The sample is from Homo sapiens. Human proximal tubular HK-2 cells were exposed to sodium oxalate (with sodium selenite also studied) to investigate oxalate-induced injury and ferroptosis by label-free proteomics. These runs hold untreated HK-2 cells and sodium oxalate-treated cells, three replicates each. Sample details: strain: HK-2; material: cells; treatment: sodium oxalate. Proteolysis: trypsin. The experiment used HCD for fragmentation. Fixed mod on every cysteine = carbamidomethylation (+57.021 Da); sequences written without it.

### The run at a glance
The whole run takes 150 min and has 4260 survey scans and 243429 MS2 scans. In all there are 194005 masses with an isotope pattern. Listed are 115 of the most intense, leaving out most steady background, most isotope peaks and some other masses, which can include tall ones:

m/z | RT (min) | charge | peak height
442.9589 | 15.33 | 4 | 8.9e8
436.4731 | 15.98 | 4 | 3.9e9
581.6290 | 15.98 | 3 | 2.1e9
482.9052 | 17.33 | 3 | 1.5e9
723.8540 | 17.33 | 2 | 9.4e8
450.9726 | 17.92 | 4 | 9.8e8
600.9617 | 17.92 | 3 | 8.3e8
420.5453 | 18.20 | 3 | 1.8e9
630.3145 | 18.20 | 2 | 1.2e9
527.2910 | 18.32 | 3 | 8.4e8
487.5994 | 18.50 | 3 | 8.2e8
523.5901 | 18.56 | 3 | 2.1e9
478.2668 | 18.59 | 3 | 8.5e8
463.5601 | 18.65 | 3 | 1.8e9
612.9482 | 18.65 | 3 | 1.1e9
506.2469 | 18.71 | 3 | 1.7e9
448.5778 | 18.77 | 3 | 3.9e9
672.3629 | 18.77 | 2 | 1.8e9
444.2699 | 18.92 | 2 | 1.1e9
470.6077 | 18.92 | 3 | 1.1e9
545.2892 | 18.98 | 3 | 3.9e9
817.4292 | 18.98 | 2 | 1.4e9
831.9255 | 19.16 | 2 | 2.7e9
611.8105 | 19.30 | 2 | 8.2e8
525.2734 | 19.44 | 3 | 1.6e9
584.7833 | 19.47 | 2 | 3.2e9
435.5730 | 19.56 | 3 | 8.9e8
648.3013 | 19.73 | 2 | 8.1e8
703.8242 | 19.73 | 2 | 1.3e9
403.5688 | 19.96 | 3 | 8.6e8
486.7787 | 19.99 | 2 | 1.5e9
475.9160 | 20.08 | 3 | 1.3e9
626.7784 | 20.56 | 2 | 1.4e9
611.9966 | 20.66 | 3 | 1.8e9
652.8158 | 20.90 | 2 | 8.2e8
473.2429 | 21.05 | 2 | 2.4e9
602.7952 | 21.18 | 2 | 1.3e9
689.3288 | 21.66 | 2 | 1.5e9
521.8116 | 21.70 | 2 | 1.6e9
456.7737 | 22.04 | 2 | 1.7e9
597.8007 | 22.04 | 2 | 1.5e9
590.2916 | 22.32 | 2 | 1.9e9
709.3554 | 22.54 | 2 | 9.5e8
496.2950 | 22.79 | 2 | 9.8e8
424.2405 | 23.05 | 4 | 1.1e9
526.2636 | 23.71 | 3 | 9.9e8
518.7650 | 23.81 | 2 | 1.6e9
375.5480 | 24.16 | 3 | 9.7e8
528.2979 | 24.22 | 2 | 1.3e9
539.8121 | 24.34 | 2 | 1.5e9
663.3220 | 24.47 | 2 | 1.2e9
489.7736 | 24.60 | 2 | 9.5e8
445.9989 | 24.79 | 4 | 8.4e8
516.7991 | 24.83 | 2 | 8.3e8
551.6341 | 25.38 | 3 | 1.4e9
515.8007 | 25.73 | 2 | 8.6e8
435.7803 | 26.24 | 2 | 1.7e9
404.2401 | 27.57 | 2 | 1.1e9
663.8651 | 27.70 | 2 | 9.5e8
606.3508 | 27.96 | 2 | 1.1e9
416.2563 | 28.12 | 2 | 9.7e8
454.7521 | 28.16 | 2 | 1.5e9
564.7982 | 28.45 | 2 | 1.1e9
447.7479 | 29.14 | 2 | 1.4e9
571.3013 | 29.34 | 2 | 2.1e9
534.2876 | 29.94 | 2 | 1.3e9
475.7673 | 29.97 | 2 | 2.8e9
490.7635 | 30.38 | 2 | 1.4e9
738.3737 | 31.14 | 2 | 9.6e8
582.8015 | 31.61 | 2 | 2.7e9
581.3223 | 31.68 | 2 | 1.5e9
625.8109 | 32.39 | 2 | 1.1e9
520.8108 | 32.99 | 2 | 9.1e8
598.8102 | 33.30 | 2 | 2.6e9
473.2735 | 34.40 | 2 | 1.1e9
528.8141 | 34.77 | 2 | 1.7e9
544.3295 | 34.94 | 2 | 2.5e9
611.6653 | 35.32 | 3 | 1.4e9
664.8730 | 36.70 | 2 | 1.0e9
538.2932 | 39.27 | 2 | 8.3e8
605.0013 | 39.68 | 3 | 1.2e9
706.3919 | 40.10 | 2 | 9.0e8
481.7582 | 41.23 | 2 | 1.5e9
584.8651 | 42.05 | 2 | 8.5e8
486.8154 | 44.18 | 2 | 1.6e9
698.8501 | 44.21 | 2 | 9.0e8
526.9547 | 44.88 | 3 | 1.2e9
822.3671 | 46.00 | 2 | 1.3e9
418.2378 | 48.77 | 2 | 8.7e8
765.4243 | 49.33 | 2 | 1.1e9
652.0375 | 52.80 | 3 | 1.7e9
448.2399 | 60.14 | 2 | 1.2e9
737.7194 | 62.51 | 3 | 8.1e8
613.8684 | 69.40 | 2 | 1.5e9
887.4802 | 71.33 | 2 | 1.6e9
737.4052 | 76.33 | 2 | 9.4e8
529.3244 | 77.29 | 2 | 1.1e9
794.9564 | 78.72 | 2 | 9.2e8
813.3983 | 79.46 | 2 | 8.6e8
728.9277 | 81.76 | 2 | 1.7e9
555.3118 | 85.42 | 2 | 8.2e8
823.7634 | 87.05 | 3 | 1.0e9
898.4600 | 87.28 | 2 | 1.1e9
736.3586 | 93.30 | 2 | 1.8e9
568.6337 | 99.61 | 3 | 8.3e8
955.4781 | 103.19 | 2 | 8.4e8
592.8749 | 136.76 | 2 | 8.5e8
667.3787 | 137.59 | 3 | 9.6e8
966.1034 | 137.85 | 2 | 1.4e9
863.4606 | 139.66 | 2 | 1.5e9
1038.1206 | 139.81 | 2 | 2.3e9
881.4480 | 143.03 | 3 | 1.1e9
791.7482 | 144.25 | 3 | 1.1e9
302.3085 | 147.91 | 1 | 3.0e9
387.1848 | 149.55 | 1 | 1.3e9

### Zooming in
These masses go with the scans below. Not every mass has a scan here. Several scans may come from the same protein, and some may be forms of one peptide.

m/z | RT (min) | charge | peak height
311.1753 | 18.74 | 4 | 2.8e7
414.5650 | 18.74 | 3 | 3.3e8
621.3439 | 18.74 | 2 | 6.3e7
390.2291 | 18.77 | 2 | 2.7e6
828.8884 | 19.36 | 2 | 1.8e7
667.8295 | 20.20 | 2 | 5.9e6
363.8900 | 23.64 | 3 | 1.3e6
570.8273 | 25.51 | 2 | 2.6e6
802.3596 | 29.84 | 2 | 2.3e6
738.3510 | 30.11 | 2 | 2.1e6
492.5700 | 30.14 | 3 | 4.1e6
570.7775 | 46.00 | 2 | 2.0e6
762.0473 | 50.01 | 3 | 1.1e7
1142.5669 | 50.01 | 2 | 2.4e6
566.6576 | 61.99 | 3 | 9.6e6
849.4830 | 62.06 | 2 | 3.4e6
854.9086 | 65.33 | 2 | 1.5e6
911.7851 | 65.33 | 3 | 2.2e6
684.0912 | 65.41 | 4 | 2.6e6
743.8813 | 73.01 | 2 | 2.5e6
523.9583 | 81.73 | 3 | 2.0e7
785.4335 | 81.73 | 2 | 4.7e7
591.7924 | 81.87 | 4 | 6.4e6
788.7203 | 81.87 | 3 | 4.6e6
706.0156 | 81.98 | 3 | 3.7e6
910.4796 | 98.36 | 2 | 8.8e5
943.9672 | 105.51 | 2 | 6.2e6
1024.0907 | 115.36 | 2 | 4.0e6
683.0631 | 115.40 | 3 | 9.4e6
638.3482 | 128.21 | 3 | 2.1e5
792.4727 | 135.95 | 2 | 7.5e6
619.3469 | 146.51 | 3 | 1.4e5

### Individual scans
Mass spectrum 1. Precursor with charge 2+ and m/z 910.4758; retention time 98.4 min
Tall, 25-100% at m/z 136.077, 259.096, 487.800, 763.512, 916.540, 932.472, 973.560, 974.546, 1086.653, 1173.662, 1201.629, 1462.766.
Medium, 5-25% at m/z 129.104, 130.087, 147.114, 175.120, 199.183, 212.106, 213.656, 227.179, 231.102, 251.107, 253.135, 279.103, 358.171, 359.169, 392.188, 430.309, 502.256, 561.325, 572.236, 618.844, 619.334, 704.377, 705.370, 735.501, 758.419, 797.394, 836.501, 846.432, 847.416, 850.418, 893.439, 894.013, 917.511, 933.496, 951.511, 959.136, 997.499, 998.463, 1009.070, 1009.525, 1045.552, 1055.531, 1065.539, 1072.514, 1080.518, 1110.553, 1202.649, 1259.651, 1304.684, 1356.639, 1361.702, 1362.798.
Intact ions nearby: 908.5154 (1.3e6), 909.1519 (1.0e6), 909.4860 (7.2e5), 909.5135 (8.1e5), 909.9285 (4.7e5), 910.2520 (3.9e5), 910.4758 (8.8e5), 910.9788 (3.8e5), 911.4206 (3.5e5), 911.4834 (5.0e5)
Peak identities:
  147.114 y1
  430.309 y4
  916.540 y8
  973.560 y9
  1086.653 y10
  1173.662 y11
  1304.684 y12
  1361.702 y13
  1462.766 y14
  259.096 b2
  358.171 b3
  129.104 y1-H2O
  130.087 y1-NH3
  231.102 a2
Proposed sequence: EEVTGMSIGPNFQLGLK - near certain
Source protein: Calponin-3 (CNN3, Q15417)

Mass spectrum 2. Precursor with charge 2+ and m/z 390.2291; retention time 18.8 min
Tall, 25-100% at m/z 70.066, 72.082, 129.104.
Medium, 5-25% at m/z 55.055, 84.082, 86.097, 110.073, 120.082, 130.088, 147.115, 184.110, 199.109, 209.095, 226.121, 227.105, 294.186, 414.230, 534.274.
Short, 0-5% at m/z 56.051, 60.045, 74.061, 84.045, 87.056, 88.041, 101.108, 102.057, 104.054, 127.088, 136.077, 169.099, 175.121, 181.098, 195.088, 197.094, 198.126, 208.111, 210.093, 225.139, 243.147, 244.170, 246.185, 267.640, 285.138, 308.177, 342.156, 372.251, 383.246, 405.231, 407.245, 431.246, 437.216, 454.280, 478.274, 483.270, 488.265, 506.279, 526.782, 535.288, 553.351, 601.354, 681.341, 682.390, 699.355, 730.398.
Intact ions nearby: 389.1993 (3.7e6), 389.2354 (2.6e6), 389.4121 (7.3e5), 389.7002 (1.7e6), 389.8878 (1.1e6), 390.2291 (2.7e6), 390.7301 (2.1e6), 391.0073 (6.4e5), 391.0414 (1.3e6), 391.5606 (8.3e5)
Peak identities:
  147.115 y1
  246.185 y2
  383.246 y3
  454.280 y4
  553.351 y5
  682.390 y6
  227.105 b2
  534.274 b5
  267.640 b5^2
  129.104 y1-H2O
  130.088 y1-NH3
  209.095 b2-H2O
  199.109 a2
  506.279 a5
  308.177 internal VAH
  407.245 internal VAHV
  437.216 internal EVAH
  70.066 imm. P
  72.082 imm. V
  84.045 imm. E-H2O
  84.082 imm. K-NH3
  101.108 imm. K
  102.057 imm. E
  110.073 imm. H
Proposed sequence: PEVAHVK - near certain
Source protein: Cytochrome c oxidase subunit 4 isoform 1, mitochondrial (COX4I1, P13073)

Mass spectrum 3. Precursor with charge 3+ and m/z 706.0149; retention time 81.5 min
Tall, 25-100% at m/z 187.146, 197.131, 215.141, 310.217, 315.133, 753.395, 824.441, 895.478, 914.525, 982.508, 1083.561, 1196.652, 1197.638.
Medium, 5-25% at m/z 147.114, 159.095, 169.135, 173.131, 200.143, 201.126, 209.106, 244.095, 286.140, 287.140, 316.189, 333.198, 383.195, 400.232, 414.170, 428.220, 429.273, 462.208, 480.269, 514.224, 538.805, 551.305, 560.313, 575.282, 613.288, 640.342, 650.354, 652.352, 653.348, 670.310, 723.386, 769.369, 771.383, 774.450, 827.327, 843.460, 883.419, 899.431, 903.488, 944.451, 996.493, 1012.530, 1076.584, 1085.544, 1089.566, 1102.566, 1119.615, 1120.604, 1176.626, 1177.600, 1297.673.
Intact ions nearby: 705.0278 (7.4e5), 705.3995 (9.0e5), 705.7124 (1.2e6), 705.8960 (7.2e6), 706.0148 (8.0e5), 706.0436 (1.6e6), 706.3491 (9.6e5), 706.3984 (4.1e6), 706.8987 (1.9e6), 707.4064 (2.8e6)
Peak identities:
  147.114 y1
  774.450 y6
  903.488 y7
  1089.566 y8
  1176.626 y9
  771.383 y12^2
  827.327 b7
  414.170 b7^2
  514.224 b9^2
  159.095 imm. W
Proposed sequence: DDDKTDHLSWEWNLTIK - likely
Source protein: Rho GDP-dissociation inhibitor 1 (ARHGDIA, P52565), if the peptide is right

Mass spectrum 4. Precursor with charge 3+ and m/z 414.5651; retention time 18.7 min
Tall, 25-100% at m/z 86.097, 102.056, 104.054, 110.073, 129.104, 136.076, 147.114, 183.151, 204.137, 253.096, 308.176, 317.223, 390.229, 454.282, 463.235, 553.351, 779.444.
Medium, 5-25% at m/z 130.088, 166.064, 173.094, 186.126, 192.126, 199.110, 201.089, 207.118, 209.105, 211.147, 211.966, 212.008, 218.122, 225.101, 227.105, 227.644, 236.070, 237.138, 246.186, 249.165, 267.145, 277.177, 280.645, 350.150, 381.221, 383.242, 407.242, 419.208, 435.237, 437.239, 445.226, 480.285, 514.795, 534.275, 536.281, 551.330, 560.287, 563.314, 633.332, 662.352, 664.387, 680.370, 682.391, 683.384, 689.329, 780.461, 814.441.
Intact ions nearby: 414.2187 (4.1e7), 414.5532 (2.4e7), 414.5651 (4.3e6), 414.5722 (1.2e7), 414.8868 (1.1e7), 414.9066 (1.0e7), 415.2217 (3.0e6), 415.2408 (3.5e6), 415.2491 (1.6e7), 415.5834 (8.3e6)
Compared with scan 2, the neutral mass is about 462.23 Da heavier. Shared peaks include scan 2's y1, y2, y3, y4, y5 and y6. Moved by the same mass: that scan's b2 to 689.329 (b6 here).
Peak identities:
  147.114 y1
  246.186 y2
  383.242 y3
  192.126 y3^2
  454.282 y4
  227.644 y4^2
  553.351 y5
  277.177 y5^2
  682.391 y6
  779.444 y7
  390.229 y7^2
  253.096 b2
  350.150 b3
  463.235 b4
  560.287 b5
  280.645 b5^2
  689.329 b6
  129.104 y1-H2O
  130.088 y1-NH3
  664.387 y6-H2O
  381.221 y7-H2O^2
  445.226 b4-H2O
  225.101 a2
  435.237 a4
  183.151 internal PL-CO
  199.110 internal PE-CO
  209.105 internal AH
  211.147 internal PL
  227.105 internal PE
  237.138 internal HV
  308.176 internal VAH
  407.242 internal VAHV
  534.275 internal PEVAH
  86.097 imm. L/I
  102.056 imm. E
  110.073 imm. H
Proposed sequence: DHPLPEVAHVK - near certain
Source protein: Cytochrome c oxidase subunit 4 isoform 1, mitochondrial (COX4I1, P13073)

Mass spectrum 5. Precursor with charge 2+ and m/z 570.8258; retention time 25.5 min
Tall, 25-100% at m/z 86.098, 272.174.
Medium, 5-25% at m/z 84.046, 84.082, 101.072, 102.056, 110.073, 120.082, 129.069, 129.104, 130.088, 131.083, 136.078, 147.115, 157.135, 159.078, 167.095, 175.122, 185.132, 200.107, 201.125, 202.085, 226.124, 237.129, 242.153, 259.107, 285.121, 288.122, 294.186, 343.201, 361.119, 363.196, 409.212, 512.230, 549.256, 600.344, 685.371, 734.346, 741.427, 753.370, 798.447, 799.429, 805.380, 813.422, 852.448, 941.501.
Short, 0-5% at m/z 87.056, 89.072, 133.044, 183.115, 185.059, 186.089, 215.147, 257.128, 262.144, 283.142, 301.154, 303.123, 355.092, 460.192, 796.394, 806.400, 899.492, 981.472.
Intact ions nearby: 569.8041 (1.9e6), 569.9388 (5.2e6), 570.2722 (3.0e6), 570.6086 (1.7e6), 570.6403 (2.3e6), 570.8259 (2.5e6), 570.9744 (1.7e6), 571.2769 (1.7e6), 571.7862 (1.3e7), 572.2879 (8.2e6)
Peak identities:
  147.115 y1
  600.344 y6
  798.447 y8
  899.492 y9
  129.069 b2
  242.153 b3
  343.201 b4
  129.104 y1-H2O
  130.088 y1-NH3
  101.072 a2
  84.046 imm. E-H2O
  84.082 imm. K-NH3
  86.098 imm. L/I
  102.056 imm. E
Proposed sequence: AGITPTPLGEGK - toss-up
Source protein: Monofunctional C1-tetrahydrofolate synthase, mitochondrial (MTHFD1L, Q6UB35), if the peptide is right

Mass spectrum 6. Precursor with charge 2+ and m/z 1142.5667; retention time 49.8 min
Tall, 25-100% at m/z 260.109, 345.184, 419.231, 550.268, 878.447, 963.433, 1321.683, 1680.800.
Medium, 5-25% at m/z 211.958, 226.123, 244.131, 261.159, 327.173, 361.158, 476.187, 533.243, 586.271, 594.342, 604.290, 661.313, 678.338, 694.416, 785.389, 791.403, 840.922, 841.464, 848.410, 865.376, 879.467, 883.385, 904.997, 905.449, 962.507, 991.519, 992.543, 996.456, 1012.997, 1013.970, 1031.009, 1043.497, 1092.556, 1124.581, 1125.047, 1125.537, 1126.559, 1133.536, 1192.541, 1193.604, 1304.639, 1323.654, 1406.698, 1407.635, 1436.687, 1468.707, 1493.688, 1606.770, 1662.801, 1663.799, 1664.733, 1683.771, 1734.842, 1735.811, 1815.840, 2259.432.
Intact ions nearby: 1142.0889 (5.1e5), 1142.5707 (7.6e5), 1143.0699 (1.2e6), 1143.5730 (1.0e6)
Peak identities:
  261.159 y2
  419.231 y4
  550.268 y5
  791.403 y7
  878.447 y8
  991.519 y9
  1092.556 y10
  1193.604 y11
  1321.683 y12
  1436.687 y13
  1680.800 y15
  840.922 y15^2
  1012.997 y18^2
  260.109 b2
  361.158 b3
  476.187 b4
  848.410 b7
  963.433 b8
  1192.541 b10
  1493.688 b13
  1606.770 b14
  1734.842 b15
  244.131 y2-NH3
  533.243 y5-NH3
  1304.639 y12-NH3
  1662.801 y15-H2O
  1663.799 y15-NH3
  586.271 b5-H2O
  1133.536 prec-H2O^2
Proposed sequence: MQTDKPFDQTTISLQMGTNK - near certain
Source protein: Calponin-3 (CNN3, Q15417)

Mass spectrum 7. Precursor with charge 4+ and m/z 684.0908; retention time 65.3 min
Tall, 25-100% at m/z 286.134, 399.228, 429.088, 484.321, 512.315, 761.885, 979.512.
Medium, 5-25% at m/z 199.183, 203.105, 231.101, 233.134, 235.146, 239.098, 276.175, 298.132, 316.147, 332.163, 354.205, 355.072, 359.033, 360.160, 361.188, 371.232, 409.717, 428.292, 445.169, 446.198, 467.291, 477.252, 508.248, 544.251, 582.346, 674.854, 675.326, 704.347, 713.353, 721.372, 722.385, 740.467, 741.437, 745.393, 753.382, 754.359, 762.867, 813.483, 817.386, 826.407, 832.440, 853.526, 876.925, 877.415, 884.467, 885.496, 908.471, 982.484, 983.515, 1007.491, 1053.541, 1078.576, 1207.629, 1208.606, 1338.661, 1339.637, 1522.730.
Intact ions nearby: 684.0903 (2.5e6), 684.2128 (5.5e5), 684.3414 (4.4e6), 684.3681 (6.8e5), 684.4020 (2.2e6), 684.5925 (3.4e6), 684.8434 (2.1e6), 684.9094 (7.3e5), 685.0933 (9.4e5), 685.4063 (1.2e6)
Peak identities:
  582.346 y5
  745.393 y6
  832.440 y7
  979.512 y8
  1078.576 y9
  1207.629 y10
  1338.661 y11
  713.353 y12^2
  1522.730 y13
  761.885 y13^2
  508.248 y13^3
  826.407 y14^2
  876.925 y15^2
  276.175 b2
  721.372 b6
  361.188 b6^2
  409.717 b7^2
  817.386 y14-H2O^2
  704.347 b6-NH3
  332.163 internal PAY
  360.160 internal MEV
  544.251 internal PSMEV
Proposed sequence: FKPAYNPYTEPSMEVFSYHQGLK - near certain
Source protein: Phenylalanine--tRNA ligase alpha subunit (FARSA, Q9Y285)

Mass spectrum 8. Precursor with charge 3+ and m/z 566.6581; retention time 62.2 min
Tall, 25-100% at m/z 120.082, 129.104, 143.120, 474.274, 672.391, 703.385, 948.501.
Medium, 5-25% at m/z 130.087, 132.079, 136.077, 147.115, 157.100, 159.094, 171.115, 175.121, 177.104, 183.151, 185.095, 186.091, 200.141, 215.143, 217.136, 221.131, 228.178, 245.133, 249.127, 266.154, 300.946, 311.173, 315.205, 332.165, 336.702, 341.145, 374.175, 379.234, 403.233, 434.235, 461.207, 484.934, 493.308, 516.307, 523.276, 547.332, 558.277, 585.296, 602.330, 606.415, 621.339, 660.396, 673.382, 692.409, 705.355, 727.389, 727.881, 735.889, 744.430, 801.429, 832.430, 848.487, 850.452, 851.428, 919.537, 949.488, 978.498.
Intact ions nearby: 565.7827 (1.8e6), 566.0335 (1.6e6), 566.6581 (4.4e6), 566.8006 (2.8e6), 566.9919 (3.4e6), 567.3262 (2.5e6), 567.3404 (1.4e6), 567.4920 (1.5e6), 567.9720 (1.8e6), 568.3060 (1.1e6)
Peak identities:
  175.121 y1
  403.233 y3
  474.274 y4
  602.330 y5
  703.385 y6
  850.452 y7
  978.498 y8
  735.889 y13^2
  493.308 b5
  848.487 b8
  585.296 y5-NH3
  832.430 y7-H2O
  727.389 y13-NH3^2
  266.154 internal PPA
  621.339 internal PPAINQ
  120.082 imm. F
Proposed sequence: KVPPAINQFTQALDR - near certain
Source protein: Large ribosomal subunit protein eL8 (RPL7A, P62424)

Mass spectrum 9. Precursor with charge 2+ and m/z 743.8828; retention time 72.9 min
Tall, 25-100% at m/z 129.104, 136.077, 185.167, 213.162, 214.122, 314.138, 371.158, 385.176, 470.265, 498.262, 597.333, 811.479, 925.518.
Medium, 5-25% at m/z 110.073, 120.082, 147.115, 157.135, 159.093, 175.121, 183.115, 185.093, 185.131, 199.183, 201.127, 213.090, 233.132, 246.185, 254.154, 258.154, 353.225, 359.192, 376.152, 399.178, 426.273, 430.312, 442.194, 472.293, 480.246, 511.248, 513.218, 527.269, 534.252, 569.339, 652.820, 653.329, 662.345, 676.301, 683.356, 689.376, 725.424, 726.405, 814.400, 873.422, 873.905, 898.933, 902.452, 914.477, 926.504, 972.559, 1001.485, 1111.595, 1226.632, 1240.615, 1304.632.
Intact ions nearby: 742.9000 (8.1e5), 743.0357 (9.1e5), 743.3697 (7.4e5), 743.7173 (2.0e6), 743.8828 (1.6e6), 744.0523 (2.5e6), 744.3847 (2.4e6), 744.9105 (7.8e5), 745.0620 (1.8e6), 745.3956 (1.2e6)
Peak identities:
  175.121 y1
  472.293 y4
  811.479 y7
  925.518 y8
  1111.595 y9
  1226.632 y10
  662.345 y11^2
  376.152 b3
  653.329 y11-H2O^2
  233.132 a2
  136.077 imm. Y
  159.093 imm. W
Proposed sequence: YPDWNPEILPSR - near certain
Source protein: Zinc finger protein 638 (ZNF638, Q14966)

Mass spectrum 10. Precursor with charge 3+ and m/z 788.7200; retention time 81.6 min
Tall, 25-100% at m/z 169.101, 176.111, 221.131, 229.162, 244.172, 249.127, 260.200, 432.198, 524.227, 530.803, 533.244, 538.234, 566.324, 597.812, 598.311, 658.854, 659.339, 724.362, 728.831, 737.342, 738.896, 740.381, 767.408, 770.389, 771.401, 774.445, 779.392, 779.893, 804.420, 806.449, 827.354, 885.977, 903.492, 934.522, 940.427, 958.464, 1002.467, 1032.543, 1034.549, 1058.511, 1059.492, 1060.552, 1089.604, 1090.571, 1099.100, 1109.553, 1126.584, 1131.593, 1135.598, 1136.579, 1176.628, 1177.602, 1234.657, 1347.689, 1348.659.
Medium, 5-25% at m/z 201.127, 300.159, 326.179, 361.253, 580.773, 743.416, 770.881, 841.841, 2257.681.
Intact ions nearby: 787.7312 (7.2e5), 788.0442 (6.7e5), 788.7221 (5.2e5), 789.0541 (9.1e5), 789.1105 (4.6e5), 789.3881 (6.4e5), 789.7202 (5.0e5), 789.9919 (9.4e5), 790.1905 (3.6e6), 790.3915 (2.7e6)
Peak identities:
  260.200 y2
  361.253 y3
  774.445 y6
  903.492 y7
  1089.604 y8
  1176.628 y9
  771.401 y12^2
  885.977 y14^2
  1058.511 y17^2
  249.127 b2
  538.234 b9^2
  1002.467 b16^2
  221.131 a2
Proposed sequence: FTDDDKTDHLSWEWNLTIK - very likely
Source protein: Rho GDP-dissociation inhibitor 1 (ARHGDIA, P52565)

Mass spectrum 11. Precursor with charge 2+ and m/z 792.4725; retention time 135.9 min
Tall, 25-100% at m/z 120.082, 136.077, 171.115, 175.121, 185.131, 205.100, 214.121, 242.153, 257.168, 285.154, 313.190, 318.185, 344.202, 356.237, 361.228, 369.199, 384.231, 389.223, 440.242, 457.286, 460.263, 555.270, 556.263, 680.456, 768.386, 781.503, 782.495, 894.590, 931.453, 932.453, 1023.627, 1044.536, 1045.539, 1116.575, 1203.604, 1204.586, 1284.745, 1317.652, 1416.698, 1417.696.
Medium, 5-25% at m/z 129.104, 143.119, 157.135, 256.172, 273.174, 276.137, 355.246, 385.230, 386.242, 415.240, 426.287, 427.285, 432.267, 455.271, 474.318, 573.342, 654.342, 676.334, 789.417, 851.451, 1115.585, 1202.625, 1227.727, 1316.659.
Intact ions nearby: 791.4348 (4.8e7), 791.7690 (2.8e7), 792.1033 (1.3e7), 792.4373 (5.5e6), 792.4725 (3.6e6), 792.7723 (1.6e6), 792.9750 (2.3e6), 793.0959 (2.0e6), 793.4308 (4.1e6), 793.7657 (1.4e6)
Peak identities: no ion series assigned
Proposed sequence: no peptide assigned

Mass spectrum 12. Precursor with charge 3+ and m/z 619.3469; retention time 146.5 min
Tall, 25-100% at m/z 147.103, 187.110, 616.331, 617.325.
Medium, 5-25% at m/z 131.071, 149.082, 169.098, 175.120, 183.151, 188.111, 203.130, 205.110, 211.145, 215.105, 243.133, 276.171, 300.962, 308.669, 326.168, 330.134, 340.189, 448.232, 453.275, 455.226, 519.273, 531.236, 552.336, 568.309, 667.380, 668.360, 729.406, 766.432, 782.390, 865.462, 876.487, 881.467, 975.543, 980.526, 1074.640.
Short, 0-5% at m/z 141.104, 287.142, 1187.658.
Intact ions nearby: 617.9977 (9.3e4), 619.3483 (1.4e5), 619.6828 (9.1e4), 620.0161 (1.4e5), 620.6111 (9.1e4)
Peak identities:
  175.120 y1
  448.232 y3
  519.273 y4
  616.331 y5
  308.669 y5^2
  729.406 y6
  876.487 y7
  975.543 y8
  1074.640 y9
  215.105 b2
  330.134 b3
  782.390 b7
  881.467 b8
  980.526 b9
  187.110 a2
  141.104 internal PA-CO
  169.098 internal PA
  183.151 internal PI-CO
  211.145 internal PI
  243.133 internal IE
  340.189 internal PIE
  453.275 internal PIEL
  188.111 a2 iso1
Proposed sequence: DVDPIELVVFLPALCR - near certain
Source protein: Large ribosomal subunit protein eL8 (RPL7A, P62424)

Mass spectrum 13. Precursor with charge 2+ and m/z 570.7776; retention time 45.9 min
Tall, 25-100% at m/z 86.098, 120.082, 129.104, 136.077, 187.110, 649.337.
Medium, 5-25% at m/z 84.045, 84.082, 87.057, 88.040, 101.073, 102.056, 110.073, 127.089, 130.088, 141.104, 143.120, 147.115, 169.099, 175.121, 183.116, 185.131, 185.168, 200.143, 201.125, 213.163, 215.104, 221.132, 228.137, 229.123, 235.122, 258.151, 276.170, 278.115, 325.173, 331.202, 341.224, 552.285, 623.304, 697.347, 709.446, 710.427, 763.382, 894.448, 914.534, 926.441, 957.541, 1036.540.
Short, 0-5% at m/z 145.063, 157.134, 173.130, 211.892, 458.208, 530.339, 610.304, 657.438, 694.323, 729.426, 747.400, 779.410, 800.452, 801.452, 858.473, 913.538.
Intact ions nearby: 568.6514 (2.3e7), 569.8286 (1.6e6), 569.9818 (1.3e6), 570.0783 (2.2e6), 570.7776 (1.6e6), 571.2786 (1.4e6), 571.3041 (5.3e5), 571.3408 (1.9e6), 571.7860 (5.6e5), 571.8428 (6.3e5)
Peak identities:
  175.121 y1
  276.170 y2
  552.285 y4
  649.337 y5
  325.173 y5^2
  763.382 y6
  926.441 y7
  215.104 b2
  88.040 a1
  187.110 a2
  84.045 imm. E-H2O
  87.057 imm. N
  102.056 imm. E
  120.082 imm. F
  136.077 imm. Y
Proposed sequence: DVYNPFETR - near certain
Source protein: Secretory carrier-associated membrane protein 3 (SCAMP3, O14828)

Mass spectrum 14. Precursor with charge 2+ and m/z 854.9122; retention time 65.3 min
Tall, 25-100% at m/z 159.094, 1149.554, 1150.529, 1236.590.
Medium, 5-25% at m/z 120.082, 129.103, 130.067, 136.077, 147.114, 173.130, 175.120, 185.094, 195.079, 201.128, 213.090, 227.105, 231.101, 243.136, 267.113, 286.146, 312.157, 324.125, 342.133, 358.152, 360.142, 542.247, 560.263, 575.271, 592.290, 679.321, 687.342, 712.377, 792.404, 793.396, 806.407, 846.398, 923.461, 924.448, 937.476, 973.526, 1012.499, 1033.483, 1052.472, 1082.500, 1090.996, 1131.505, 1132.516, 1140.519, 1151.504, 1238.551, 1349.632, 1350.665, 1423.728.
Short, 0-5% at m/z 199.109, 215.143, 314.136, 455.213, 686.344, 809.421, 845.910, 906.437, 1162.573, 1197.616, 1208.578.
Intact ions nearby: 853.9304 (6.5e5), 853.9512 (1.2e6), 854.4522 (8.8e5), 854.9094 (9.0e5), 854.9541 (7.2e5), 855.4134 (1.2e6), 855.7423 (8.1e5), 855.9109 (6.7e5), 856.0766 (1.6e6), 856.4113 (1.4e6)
Peak identities:
  175.120 y1
  592.290 y5
  679.321 y6
  792.404 y7
  923.461 y8
  1052.472 y9
  1149.554 y10
  575.271 y10^2
  1236.590 y11
  1349.632 y12
  231.101 b2
  360.142 b3
  560.263 b5
  906.437 y8-NH3
  1131.505 y10-H2O
  1132.516 y10-NH3
  213.090 b2-H2O
  342.133 b3-H2O
  455.213 b4-H2O
  542.247 b5-H2O
  845.910 prec-H2O^2
  846.398 prec-NH3^2
  185.094 internal SP
  199.109 internal PE-CO
  215.143 internal EL-CO
  227.105 internal PE
  243.136 internal EL
  314.136 internal SPE
  159.094 imm. W
Proposed sequence: ETELSPEMISSGSWR - near certain
Source protein: Phenylalanine--tRNA ligase alpha subunit (FARSA, Q9Y285)

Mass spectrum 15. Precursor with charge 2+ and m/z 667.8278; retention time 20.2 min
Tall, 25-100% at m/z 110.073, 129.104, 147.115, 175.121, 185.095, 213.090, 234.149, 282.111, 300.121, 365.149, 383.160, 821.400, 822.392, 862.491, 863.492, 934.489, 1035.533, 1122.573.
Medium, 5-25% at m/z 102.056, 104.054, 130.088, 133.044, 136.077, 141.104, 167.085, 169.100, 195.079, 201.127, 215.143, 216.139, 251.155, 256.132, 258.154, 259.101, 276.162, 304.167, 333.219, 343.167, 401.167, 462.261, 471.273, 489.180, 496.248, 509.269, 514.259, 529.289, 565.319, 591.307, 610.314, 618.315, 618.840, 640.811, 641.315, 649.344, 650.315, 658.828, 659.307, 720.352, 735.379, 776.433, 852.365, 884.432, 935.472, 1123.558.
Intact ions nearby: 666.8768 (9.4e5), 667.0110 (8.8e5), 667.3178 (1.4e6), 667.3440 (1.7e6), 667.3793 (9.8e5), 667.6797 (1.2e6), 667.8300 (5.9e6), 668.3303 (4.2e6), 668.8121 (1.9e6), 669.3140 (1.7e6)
Peak identities:
  147.115 y1
  234.149 y2
  333.219 y3
  462.261 y4
  591.307 y5
  720.352 y6
  821.400 y7
  934.489 y8
  1035.533 y9
  1122.573 y10
  610.314 y11^2
  213.090 b2
  300.121 b3
  401.167 b4
  514.259 b5
  129.104 y1-H2O
  130.088 y1-NH3
  216.139 y2-H2O
  509.269 y9-H2O^2
  195.079 b2-H2O
  282.111 b3-H2O
  383.160 b4-H2O
  496.248 b5-H2O
  185.095 a2
  658.828 prec-H2O^2
  659.307 prec-NH3^2
  215.143 internal TL
  102.056 imm. E
Proposed sequence: DPSTLTEEEVSK - near certain
Source protein: Monofunctional C1-tetrahydrofolate synthase, mitochondrial (MTHFD1L, Q6UB35)

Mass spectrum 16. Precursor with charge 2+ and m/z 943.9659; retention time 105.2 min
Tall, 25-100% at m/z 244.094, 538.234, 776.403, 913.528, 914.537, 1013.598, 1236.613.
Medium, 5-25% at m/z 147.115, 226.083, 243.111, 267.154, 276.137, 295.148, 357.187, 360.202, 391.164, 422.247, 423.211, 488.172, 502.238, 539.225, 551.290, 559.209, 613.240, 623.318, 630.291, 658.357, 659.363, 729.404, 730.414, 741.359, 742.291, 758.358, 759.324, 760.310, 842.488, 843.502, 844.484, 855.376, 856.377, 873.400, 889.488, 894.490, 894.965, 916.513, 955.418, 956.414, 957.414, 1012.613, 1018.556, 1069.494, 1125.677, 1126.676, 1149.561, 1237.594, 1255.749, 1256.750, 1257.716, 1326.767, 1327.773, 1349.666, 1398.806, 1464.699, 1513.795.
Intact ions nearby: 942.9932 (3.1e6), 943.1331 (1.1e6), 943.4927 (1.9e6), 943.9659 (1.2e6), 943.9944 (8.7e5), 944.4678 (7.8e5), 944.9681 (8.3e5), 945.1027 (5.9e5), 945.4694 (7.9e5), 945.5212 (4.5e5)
Peak identities:
  147.115 y1
  422.247 y3
  551.290 y4
  776.403 y6
  889.488 y7
  1149.561 y9
  1236.613 y10
  1349.666 y11
  1464.699 y12
  295.148 b2
  423.211 b3
  538.234 b4
  267.154 a2
  391.164 internal FQD
  502.238 internal PQEF
Proposed sequence: FFQDISMEIPQEFQK - near certain
Source protein: Secretory carrier-associated membrane protein 3 (SCAMP3, O14828)

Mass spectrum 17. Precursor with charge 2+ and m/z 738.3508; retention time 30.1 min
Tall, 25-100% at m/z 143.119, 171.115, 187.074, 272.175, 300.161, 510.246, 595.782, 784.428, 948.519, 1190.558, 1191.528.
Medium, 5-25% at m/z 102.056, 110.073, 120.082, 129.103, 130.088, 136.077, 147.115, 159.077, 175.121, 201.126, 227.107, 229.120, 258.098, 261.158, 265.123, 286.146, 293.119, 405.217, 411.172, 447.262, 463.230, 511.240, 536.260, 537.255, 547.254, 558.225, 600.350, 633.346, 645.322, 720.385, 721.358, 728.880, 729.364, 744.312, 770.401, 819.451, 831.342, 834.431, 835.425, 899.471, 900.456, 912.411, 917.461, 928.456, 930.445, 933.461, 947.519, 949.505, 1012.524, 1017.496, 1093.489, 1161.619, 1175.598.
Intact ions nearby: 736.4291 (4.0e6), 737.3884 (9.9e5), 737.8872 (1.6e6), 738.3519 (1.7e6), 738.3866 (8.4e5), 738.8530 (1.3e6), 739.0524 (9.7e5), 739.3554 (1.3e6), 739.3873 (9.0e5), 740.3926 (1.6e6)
Peak identities:
  147.115 y1
  261.158 y3
  447.262 y5
  633.346 y6
  770.401 y7
  933.461 y8
  547.254 y9^2
  1190.558 y10
  595.782 y10^2
  645.322 y11^2
  187.074 b2
  286.146 b3
  129.103 y1-H2O
  130.088 y1-NH3
  159.077 a2
  110.073 imm. H
  136.077 imm. Y
Proposed sequence: DAVPCYHWSVGGK - near certain
Source protein: Monofunctional C1-tetrahydrofolate synthase, mitochondrial (MTHFD1L, Q6UB35)

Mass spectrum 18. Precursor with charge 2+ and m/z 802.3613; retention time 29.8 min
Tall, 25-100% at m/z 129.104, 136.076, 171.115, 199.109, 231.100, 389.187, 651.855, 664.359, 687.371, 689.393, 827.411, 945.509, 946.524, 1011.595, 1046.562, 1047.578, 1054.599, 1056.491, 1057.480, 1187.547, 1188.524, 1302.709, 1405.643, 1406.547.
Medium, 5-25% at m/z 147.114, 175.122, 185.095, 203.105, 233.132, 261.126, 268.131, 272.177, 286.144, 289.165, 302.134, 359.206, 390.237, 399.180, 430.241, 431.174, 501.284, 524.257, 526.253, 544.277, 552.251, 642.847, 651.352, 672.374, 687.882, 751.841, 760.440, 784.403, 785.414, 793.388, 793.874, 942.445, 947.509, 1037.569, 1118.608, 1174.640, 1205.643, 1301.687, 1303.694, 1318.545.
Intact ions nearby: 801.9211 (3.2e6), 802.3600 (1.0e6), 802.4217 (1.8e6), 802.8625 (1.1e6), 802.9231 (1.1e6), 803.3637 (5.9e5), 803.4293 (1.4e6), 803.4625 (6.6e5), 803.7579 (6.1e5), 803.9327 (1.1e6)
Peak identities:
  175.122 y1
  272.177 y2
  359.206 y3
  430.241 y4
  501.284 y5
  664.359 y6
  827.411 y7
  942.445 y8
  1056.491 y9
  1187.547 y10
  1318.545 y11
  751.841 y13^2
  199.109 b2
  286.144 b3
  268.131 b3-H2O
  399.180 b4-H2O
  171.115 a2
  136.076 imm. Y
Proposed sequence: TPSMMNDYYAASPR - near certain
Source protein: Zinc finger protein 638 (ZNF638, Q14966)

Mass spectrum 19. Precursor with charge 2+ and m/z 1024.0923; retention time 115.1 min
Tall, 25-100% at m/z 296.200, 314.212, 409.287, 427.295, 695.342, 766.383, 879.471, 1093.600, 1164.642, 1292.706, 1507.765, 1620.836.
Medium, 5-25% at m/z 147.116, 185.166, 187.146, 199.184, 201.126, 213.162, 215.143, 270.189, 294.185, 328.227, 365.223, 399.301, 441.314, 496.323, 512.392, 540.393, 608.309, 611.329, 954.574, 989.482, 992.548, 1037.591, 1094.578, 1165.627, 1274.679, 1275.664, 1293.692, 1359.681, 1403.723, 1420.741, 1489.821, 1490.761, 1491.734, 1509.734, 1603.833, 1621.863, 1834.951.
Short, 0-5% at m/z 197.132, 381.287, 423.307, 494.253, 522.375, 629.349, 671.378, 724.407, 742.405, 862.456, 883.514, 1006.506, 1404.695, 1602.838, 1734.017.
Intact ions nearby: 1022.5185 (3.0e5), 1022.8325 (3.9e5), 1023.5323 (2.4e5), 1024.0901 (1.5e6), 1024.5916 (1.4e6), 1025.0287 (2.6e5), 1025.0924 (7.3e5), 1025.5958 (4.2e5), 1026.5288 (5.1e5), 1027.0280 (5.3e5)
Peak identities:
  147.116 y1
  294.185 y2
  365.223 y3
  608.309 y5
  695.342 y6
  766.383 y7
  879.471 y8
  992.548 y9
  1093.600 y10
  1164.642 y11
  1292.706 y12
  1420.741 y13
  1507.765 y14
  213.162 b2
  314.212 b3
  427.295 b4
  954.574 b9
  862.456 y8-NH3
  1274.679 y12-H2O
  1275.664 y12-NH3
  1403.723 y13-NH3
  1490.761 y14-NH3
  1602.838 y15-H2O
  1603.833 y15-NH3
  296.200 b3-H2O
  409.287 b4-H2O
  522.375 b5-H2O
  1037.591 b10-H2O
  185.166 a2
  399.301 a4
  187.146 internal TL-CO
  197.132 internal TL-H2O
  201.126 internal VT
  215.143 internal TL
  328.227 internal TLI
Proposed sequence: LVTLISQQATLLASNEAFK - near certain
Source protein: B-cell receptor-associated protein 31 (BCAP31, P51572)

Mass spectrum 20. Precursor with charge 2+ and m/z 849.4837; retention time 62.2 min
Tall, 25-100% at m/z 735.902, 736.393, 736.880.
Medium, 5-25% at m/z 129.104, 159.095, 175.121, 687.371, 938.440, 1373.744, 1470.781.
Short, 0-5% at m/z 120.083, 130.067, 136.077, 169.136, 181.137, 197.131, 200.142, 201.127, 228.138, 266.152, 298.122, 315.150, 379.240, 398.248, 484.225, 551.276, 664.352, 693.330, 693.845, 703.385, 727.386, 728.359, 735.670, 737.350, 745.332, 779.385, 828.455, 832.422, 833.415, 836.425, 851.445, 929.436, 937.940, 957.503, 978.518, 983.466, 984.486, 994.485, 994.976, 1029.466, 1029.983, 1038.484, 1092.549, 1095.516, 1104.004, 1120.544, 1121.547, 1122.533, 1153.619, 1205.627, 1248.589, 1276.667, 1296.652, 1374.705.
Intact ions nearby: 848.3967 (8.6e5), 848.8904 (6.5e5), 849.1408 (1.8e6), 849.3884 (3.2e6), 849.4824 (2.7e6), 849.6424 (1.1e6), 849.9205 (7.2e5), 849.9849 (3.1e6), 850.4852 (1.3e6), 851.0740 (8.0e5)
The same neutral mass as scan 8, at another charge and at about the same time. Shared peaks include that scan's y1, y6, y8 and y13^2.
Peak identities:
  175.121 y1
  703.385 y6
  978.518 y8
  1092.549 y9
  1205.627 y10
  1276.667 y11
  1373.744 y12
  687.371 y12^2
  1470.781 y13
  735.902 y13^2
  832.422 y7-H2O
  833.415 y7-NH3
  727.386 y13-NH3^2
  266.152 internal PPA
  379.240 internal PPAI
  120.083 imm. F
Proposed sequence: KVPPAINQFTQALDR - near certain
Source protein: Large ribosomal subunit protein eL8 (RPL7A, P62424)

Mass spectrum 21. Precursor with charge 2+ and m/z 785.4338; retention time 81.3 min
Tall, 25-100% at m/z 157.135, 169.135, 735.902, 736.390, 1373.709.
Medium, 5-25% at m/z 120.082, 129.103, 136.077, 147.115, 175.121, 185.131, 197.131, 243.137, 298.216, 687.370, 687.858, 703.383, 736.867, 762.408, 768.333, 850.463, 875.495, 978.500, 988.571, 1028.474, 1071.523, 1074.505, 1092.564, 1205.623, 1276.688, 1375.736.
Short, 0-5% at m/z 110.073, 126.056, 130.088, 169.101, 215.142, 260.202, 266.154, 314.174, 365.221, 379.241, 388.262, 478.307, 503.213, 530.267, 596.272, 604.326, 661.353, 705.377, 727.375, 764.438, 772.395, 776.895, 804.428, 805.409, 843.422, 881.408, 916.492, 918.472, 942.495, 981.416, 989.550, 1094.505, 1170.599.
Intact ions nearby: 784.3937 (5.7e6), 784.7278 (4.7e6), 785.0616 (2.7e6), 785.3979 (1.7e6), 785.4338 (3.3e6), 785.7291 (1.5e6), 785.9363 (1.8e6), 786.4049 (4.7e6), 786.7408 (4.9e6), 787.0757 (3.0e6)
Against scan 8, this peptide measures about 128.10 Da lighter. Shared peaks include that scan's y1, y6, y7, y8 and y13^2.
Peak identities:
  175.121 y1
  703.383 y6
  850.463 y7
  978.500 y8
  1092.564 y9
  1205.623 y10
  1276.688 y11
  1373.709 y12
  687.370 y12^2
  735.902 y13^2
  197.131 b2
  365.221 b4
  478.307 b5
  727.375 y13-NH3^2
  169.135 a2
  776.895 prec-NH3^2
  157.135 internal AI-CO
  169.101 internal PA
  185.131 internal AI
  266.154 internal PPA
  379.241 internal PPAI
  120.082 imm. F
Proposed sequence: VPPAINQFTQALDR - near certain
Source protein: Large ribosomal subunit protein eL8 (RPL7A, P62424)

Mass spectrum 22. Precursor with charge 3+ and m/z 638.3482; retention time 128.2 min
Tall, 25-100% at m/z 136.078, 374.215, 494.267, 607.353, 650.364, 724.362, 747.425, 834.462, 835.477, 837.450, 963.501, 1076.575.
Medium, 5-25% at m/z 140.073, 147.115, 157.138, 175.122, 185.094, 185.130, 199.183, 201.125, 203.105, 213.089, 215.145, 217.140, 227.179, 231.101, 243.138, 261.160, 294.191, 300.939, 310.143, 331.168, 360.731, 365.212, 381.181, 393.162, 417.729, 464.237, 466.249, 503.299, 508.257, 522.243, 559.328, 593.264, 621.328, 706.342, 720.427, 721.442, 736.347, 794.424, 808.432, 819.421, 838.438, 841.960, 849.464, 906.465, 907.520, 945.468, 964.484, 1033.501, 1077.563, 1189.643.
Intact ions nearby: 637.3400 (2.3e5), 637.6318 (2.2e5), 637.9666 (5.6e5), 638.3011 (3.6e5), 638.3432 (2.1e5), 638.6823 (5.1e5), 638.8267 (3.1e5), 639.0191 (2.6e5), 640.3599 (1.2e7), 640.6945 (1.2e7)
Peak identities:
  175.122 y1
  503.299 y4
  650.364 y5
  747.425 y6
  374.215 y6^2
  834.462 y7
  417.729 y7^2
  963.501 y8
  1076.575 y9
  1189.643 y10
  841.960 y15^2
  231.101 b2
  724.362 b7
  837.450 b8
  365.212 y6-H2O^2
  945.468 y8-H2O
  213.089 b2-H2O
  310.143 b3-H2O
  593.264 b6-H2O
  706.342 b7-H2O
  819.421 b8-H2O
  203.105 a2
  185.094 internal SP
  185.130 internal AL
  199.183 internal LI-CO
  227.179 internal LI
  243.138 internal LE
  381.181 internal PPDA
  494.267 internal PPDAL
  607.353 internal PPDALI
Proposed sequence: ETPPDALILESPFTNIR - near certain
Source protein: Lysophosphatidylserine lipase ABHD12 (ABHD12, Q8N2K0)

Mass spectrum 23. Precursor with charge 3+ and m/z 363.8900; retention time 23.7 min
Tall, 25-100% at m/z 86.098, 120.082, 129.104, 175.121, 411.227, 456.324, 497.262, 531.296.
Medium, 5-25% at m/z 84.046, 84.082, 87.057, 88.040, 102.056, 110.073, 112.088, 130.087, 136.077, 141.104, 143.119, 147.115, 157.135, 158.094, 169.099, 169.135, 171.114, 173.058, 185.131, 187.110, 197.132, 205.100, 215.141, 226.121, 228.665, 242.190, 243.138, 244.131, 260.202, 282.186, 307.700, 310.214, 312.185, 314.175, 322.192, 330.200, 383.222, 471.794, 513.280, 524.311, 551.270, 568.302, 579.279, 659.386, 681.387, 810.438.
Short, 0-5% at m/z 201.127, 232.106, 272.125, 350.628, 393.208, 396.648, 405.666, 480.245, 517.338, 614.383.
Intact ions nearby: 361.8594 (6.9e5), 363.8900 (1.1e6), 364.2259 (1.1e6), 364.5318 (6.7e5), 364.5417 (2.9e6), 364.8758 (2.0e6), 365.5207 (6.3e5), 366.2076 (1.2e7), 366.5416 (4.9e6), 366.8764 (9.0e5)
Peak identities:
  175.121 y1
  531.296 y5
  659.386 y6
  330.200 y6^2
  471.794 y9^2
  205.100 b2
  158.094 y1-NH3
  513.280 y5-H2O
  84.082 imm. K-NH3
  86.098 imm. L/I
  112.088 imm. R-NH3
  120.082 imm. F
Proposed sequence: FGLLKPTSAR - likely
Source protein: Zinc finger protein 638 (ZNF638, Q14966), if the peptide is right

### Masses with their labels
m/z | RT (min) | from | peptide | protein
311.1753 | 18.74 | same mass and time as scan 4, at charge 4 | DHPLPEVAHVK | COX4I1
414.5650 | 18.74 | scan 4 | DHPLPEVAHVK | COX4I1
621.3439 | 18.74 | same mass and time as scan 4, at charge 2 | DHPLPEVAHVK | COX4I1
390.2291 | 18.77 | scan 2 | PEVAHVK | COX4I1
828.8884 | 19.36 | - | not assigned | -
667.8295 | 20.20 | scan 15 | DPSTLTEEEVSK | MTHFD1L
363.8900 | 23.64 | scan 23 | FGLLKPTSAR (uncertain) | ZNF638, if the peptide is right
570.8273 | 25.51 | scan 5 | AGITPTPLGEGK (uncertain) | MTHFD1L, if the peptide is right
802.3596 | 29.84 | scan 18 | TPSMMNDYYAASPR | ZNF638
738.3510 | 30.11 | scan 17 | DAVPCYHWSVGGK | MTHFD1L
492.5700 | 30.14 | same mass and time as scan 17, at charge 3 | DAVPCYHWSVGGK | MTHFD1L
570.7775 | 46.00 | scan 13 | DVYNPFETR | SCAMP3
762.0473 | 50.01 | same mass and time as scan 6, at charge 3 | MQTDKPFDQTTISLQMGTNK | CNN3
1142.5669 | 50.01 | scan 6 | MQTDKPFDQTTISLQMGTNK | CNN3
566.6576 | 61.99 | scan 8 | KVPPAINQFTQALDR | RPL7A
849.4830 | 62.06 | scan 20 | KVPPAINQFTQALDR | RPL7A
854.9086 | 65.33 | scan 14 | ETELSPEMISSGSWR | FARSA
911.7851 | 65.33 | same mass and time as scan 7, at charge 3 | FKPAYNPYTEPSMEVFSYHQGLK | FARSA
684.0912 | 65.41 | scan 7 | FKPAYNPYTEPSMEVFSYHQGLK | FARSA
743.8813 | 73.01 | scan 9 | YPDWNPEILPSR | ZNF638
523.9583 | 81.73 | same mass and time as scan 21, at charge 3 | VPPAINQFTQALDR | RPL7A
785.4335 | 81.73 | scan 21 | VPPAINQFTQALDR | RPL7A
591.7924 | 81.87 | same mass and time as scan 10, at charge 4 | FTDDDKTDHLSWEWNLTIK | ARHGDIA
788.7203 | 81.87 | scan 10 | FTDDDKTDHLSWEWNLTIK | ARHGDIA
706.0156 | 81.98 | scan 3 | DDDKTDHLSWEWNLTIK (uncertain) | ARHGDIA, if the peptide is right
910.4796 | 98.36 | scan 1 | EEVTGMSIGPNFQLGLK | CNN3
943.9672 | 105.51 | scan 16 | FFQDISMEIPQEFQK | SCAMP3
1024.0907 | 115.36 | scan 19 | LVTLISQQATLLASNEAFK | BCAP31
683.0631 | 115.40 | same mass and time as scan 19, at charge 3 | LVTLISQQATLLASNEAFK | BCAP31
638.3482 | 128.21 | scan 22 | ETPPDALILESPFTNIR | ABHD12
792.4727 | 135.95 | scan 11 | not assigned | -
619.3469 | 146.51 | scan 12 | DVDPIELVVFLPALCR | RPL7A

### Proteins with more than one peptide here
- Scans 1 and 6: 2 peptides of Calponin-3 (CNN3, Q15417). These scans cover residues 37-53 and 193-212 of its 329 residues.
- Scans 2 and 4: 2 peptides of Cytochrome c oxidase subunit 4 isoform 1, mitochondrial (COX4I1, P13073). These scans cover residues 43-53 of its 169 residues.
- Scans 7 and 14: 2 peptides of Phenylalanine--tRNA ligase alpha subunit (FARSA, Q9Y285). These scans cover residues 189-203 and 405-427 of its 508 residues.
- Scans 8, 12, 20 and 21: 3 peptides of Large ribosomal subunit protein eL8 (RPL7A, P62424). These scans cover residues 75-89 and 160-175 of its 266 residues.
- Scans 9 and 18: 2 peptides of Zinc finger protein 638 (ZNF638, Q14966). These scans cover residues 409-422 and 461-472 of its 1978 residues. Scan 23 may belong here too.
- Scans 13 and 16: 2 peptides of Secretory carrier-associated membrane protein 3 (SCAMP3, O14828). These scans cover residues 39-47 and 148-162 of its 347 residues.
- Scans 15 and 17: 2 peptides of Monofunctional C1-tetrahydrofolate synthase, mitochondrial (MTHFD1L, Q6UB35). These scans cover residues 549-560 and 824-836 of its 978 residues. Scan 5 may belong here too.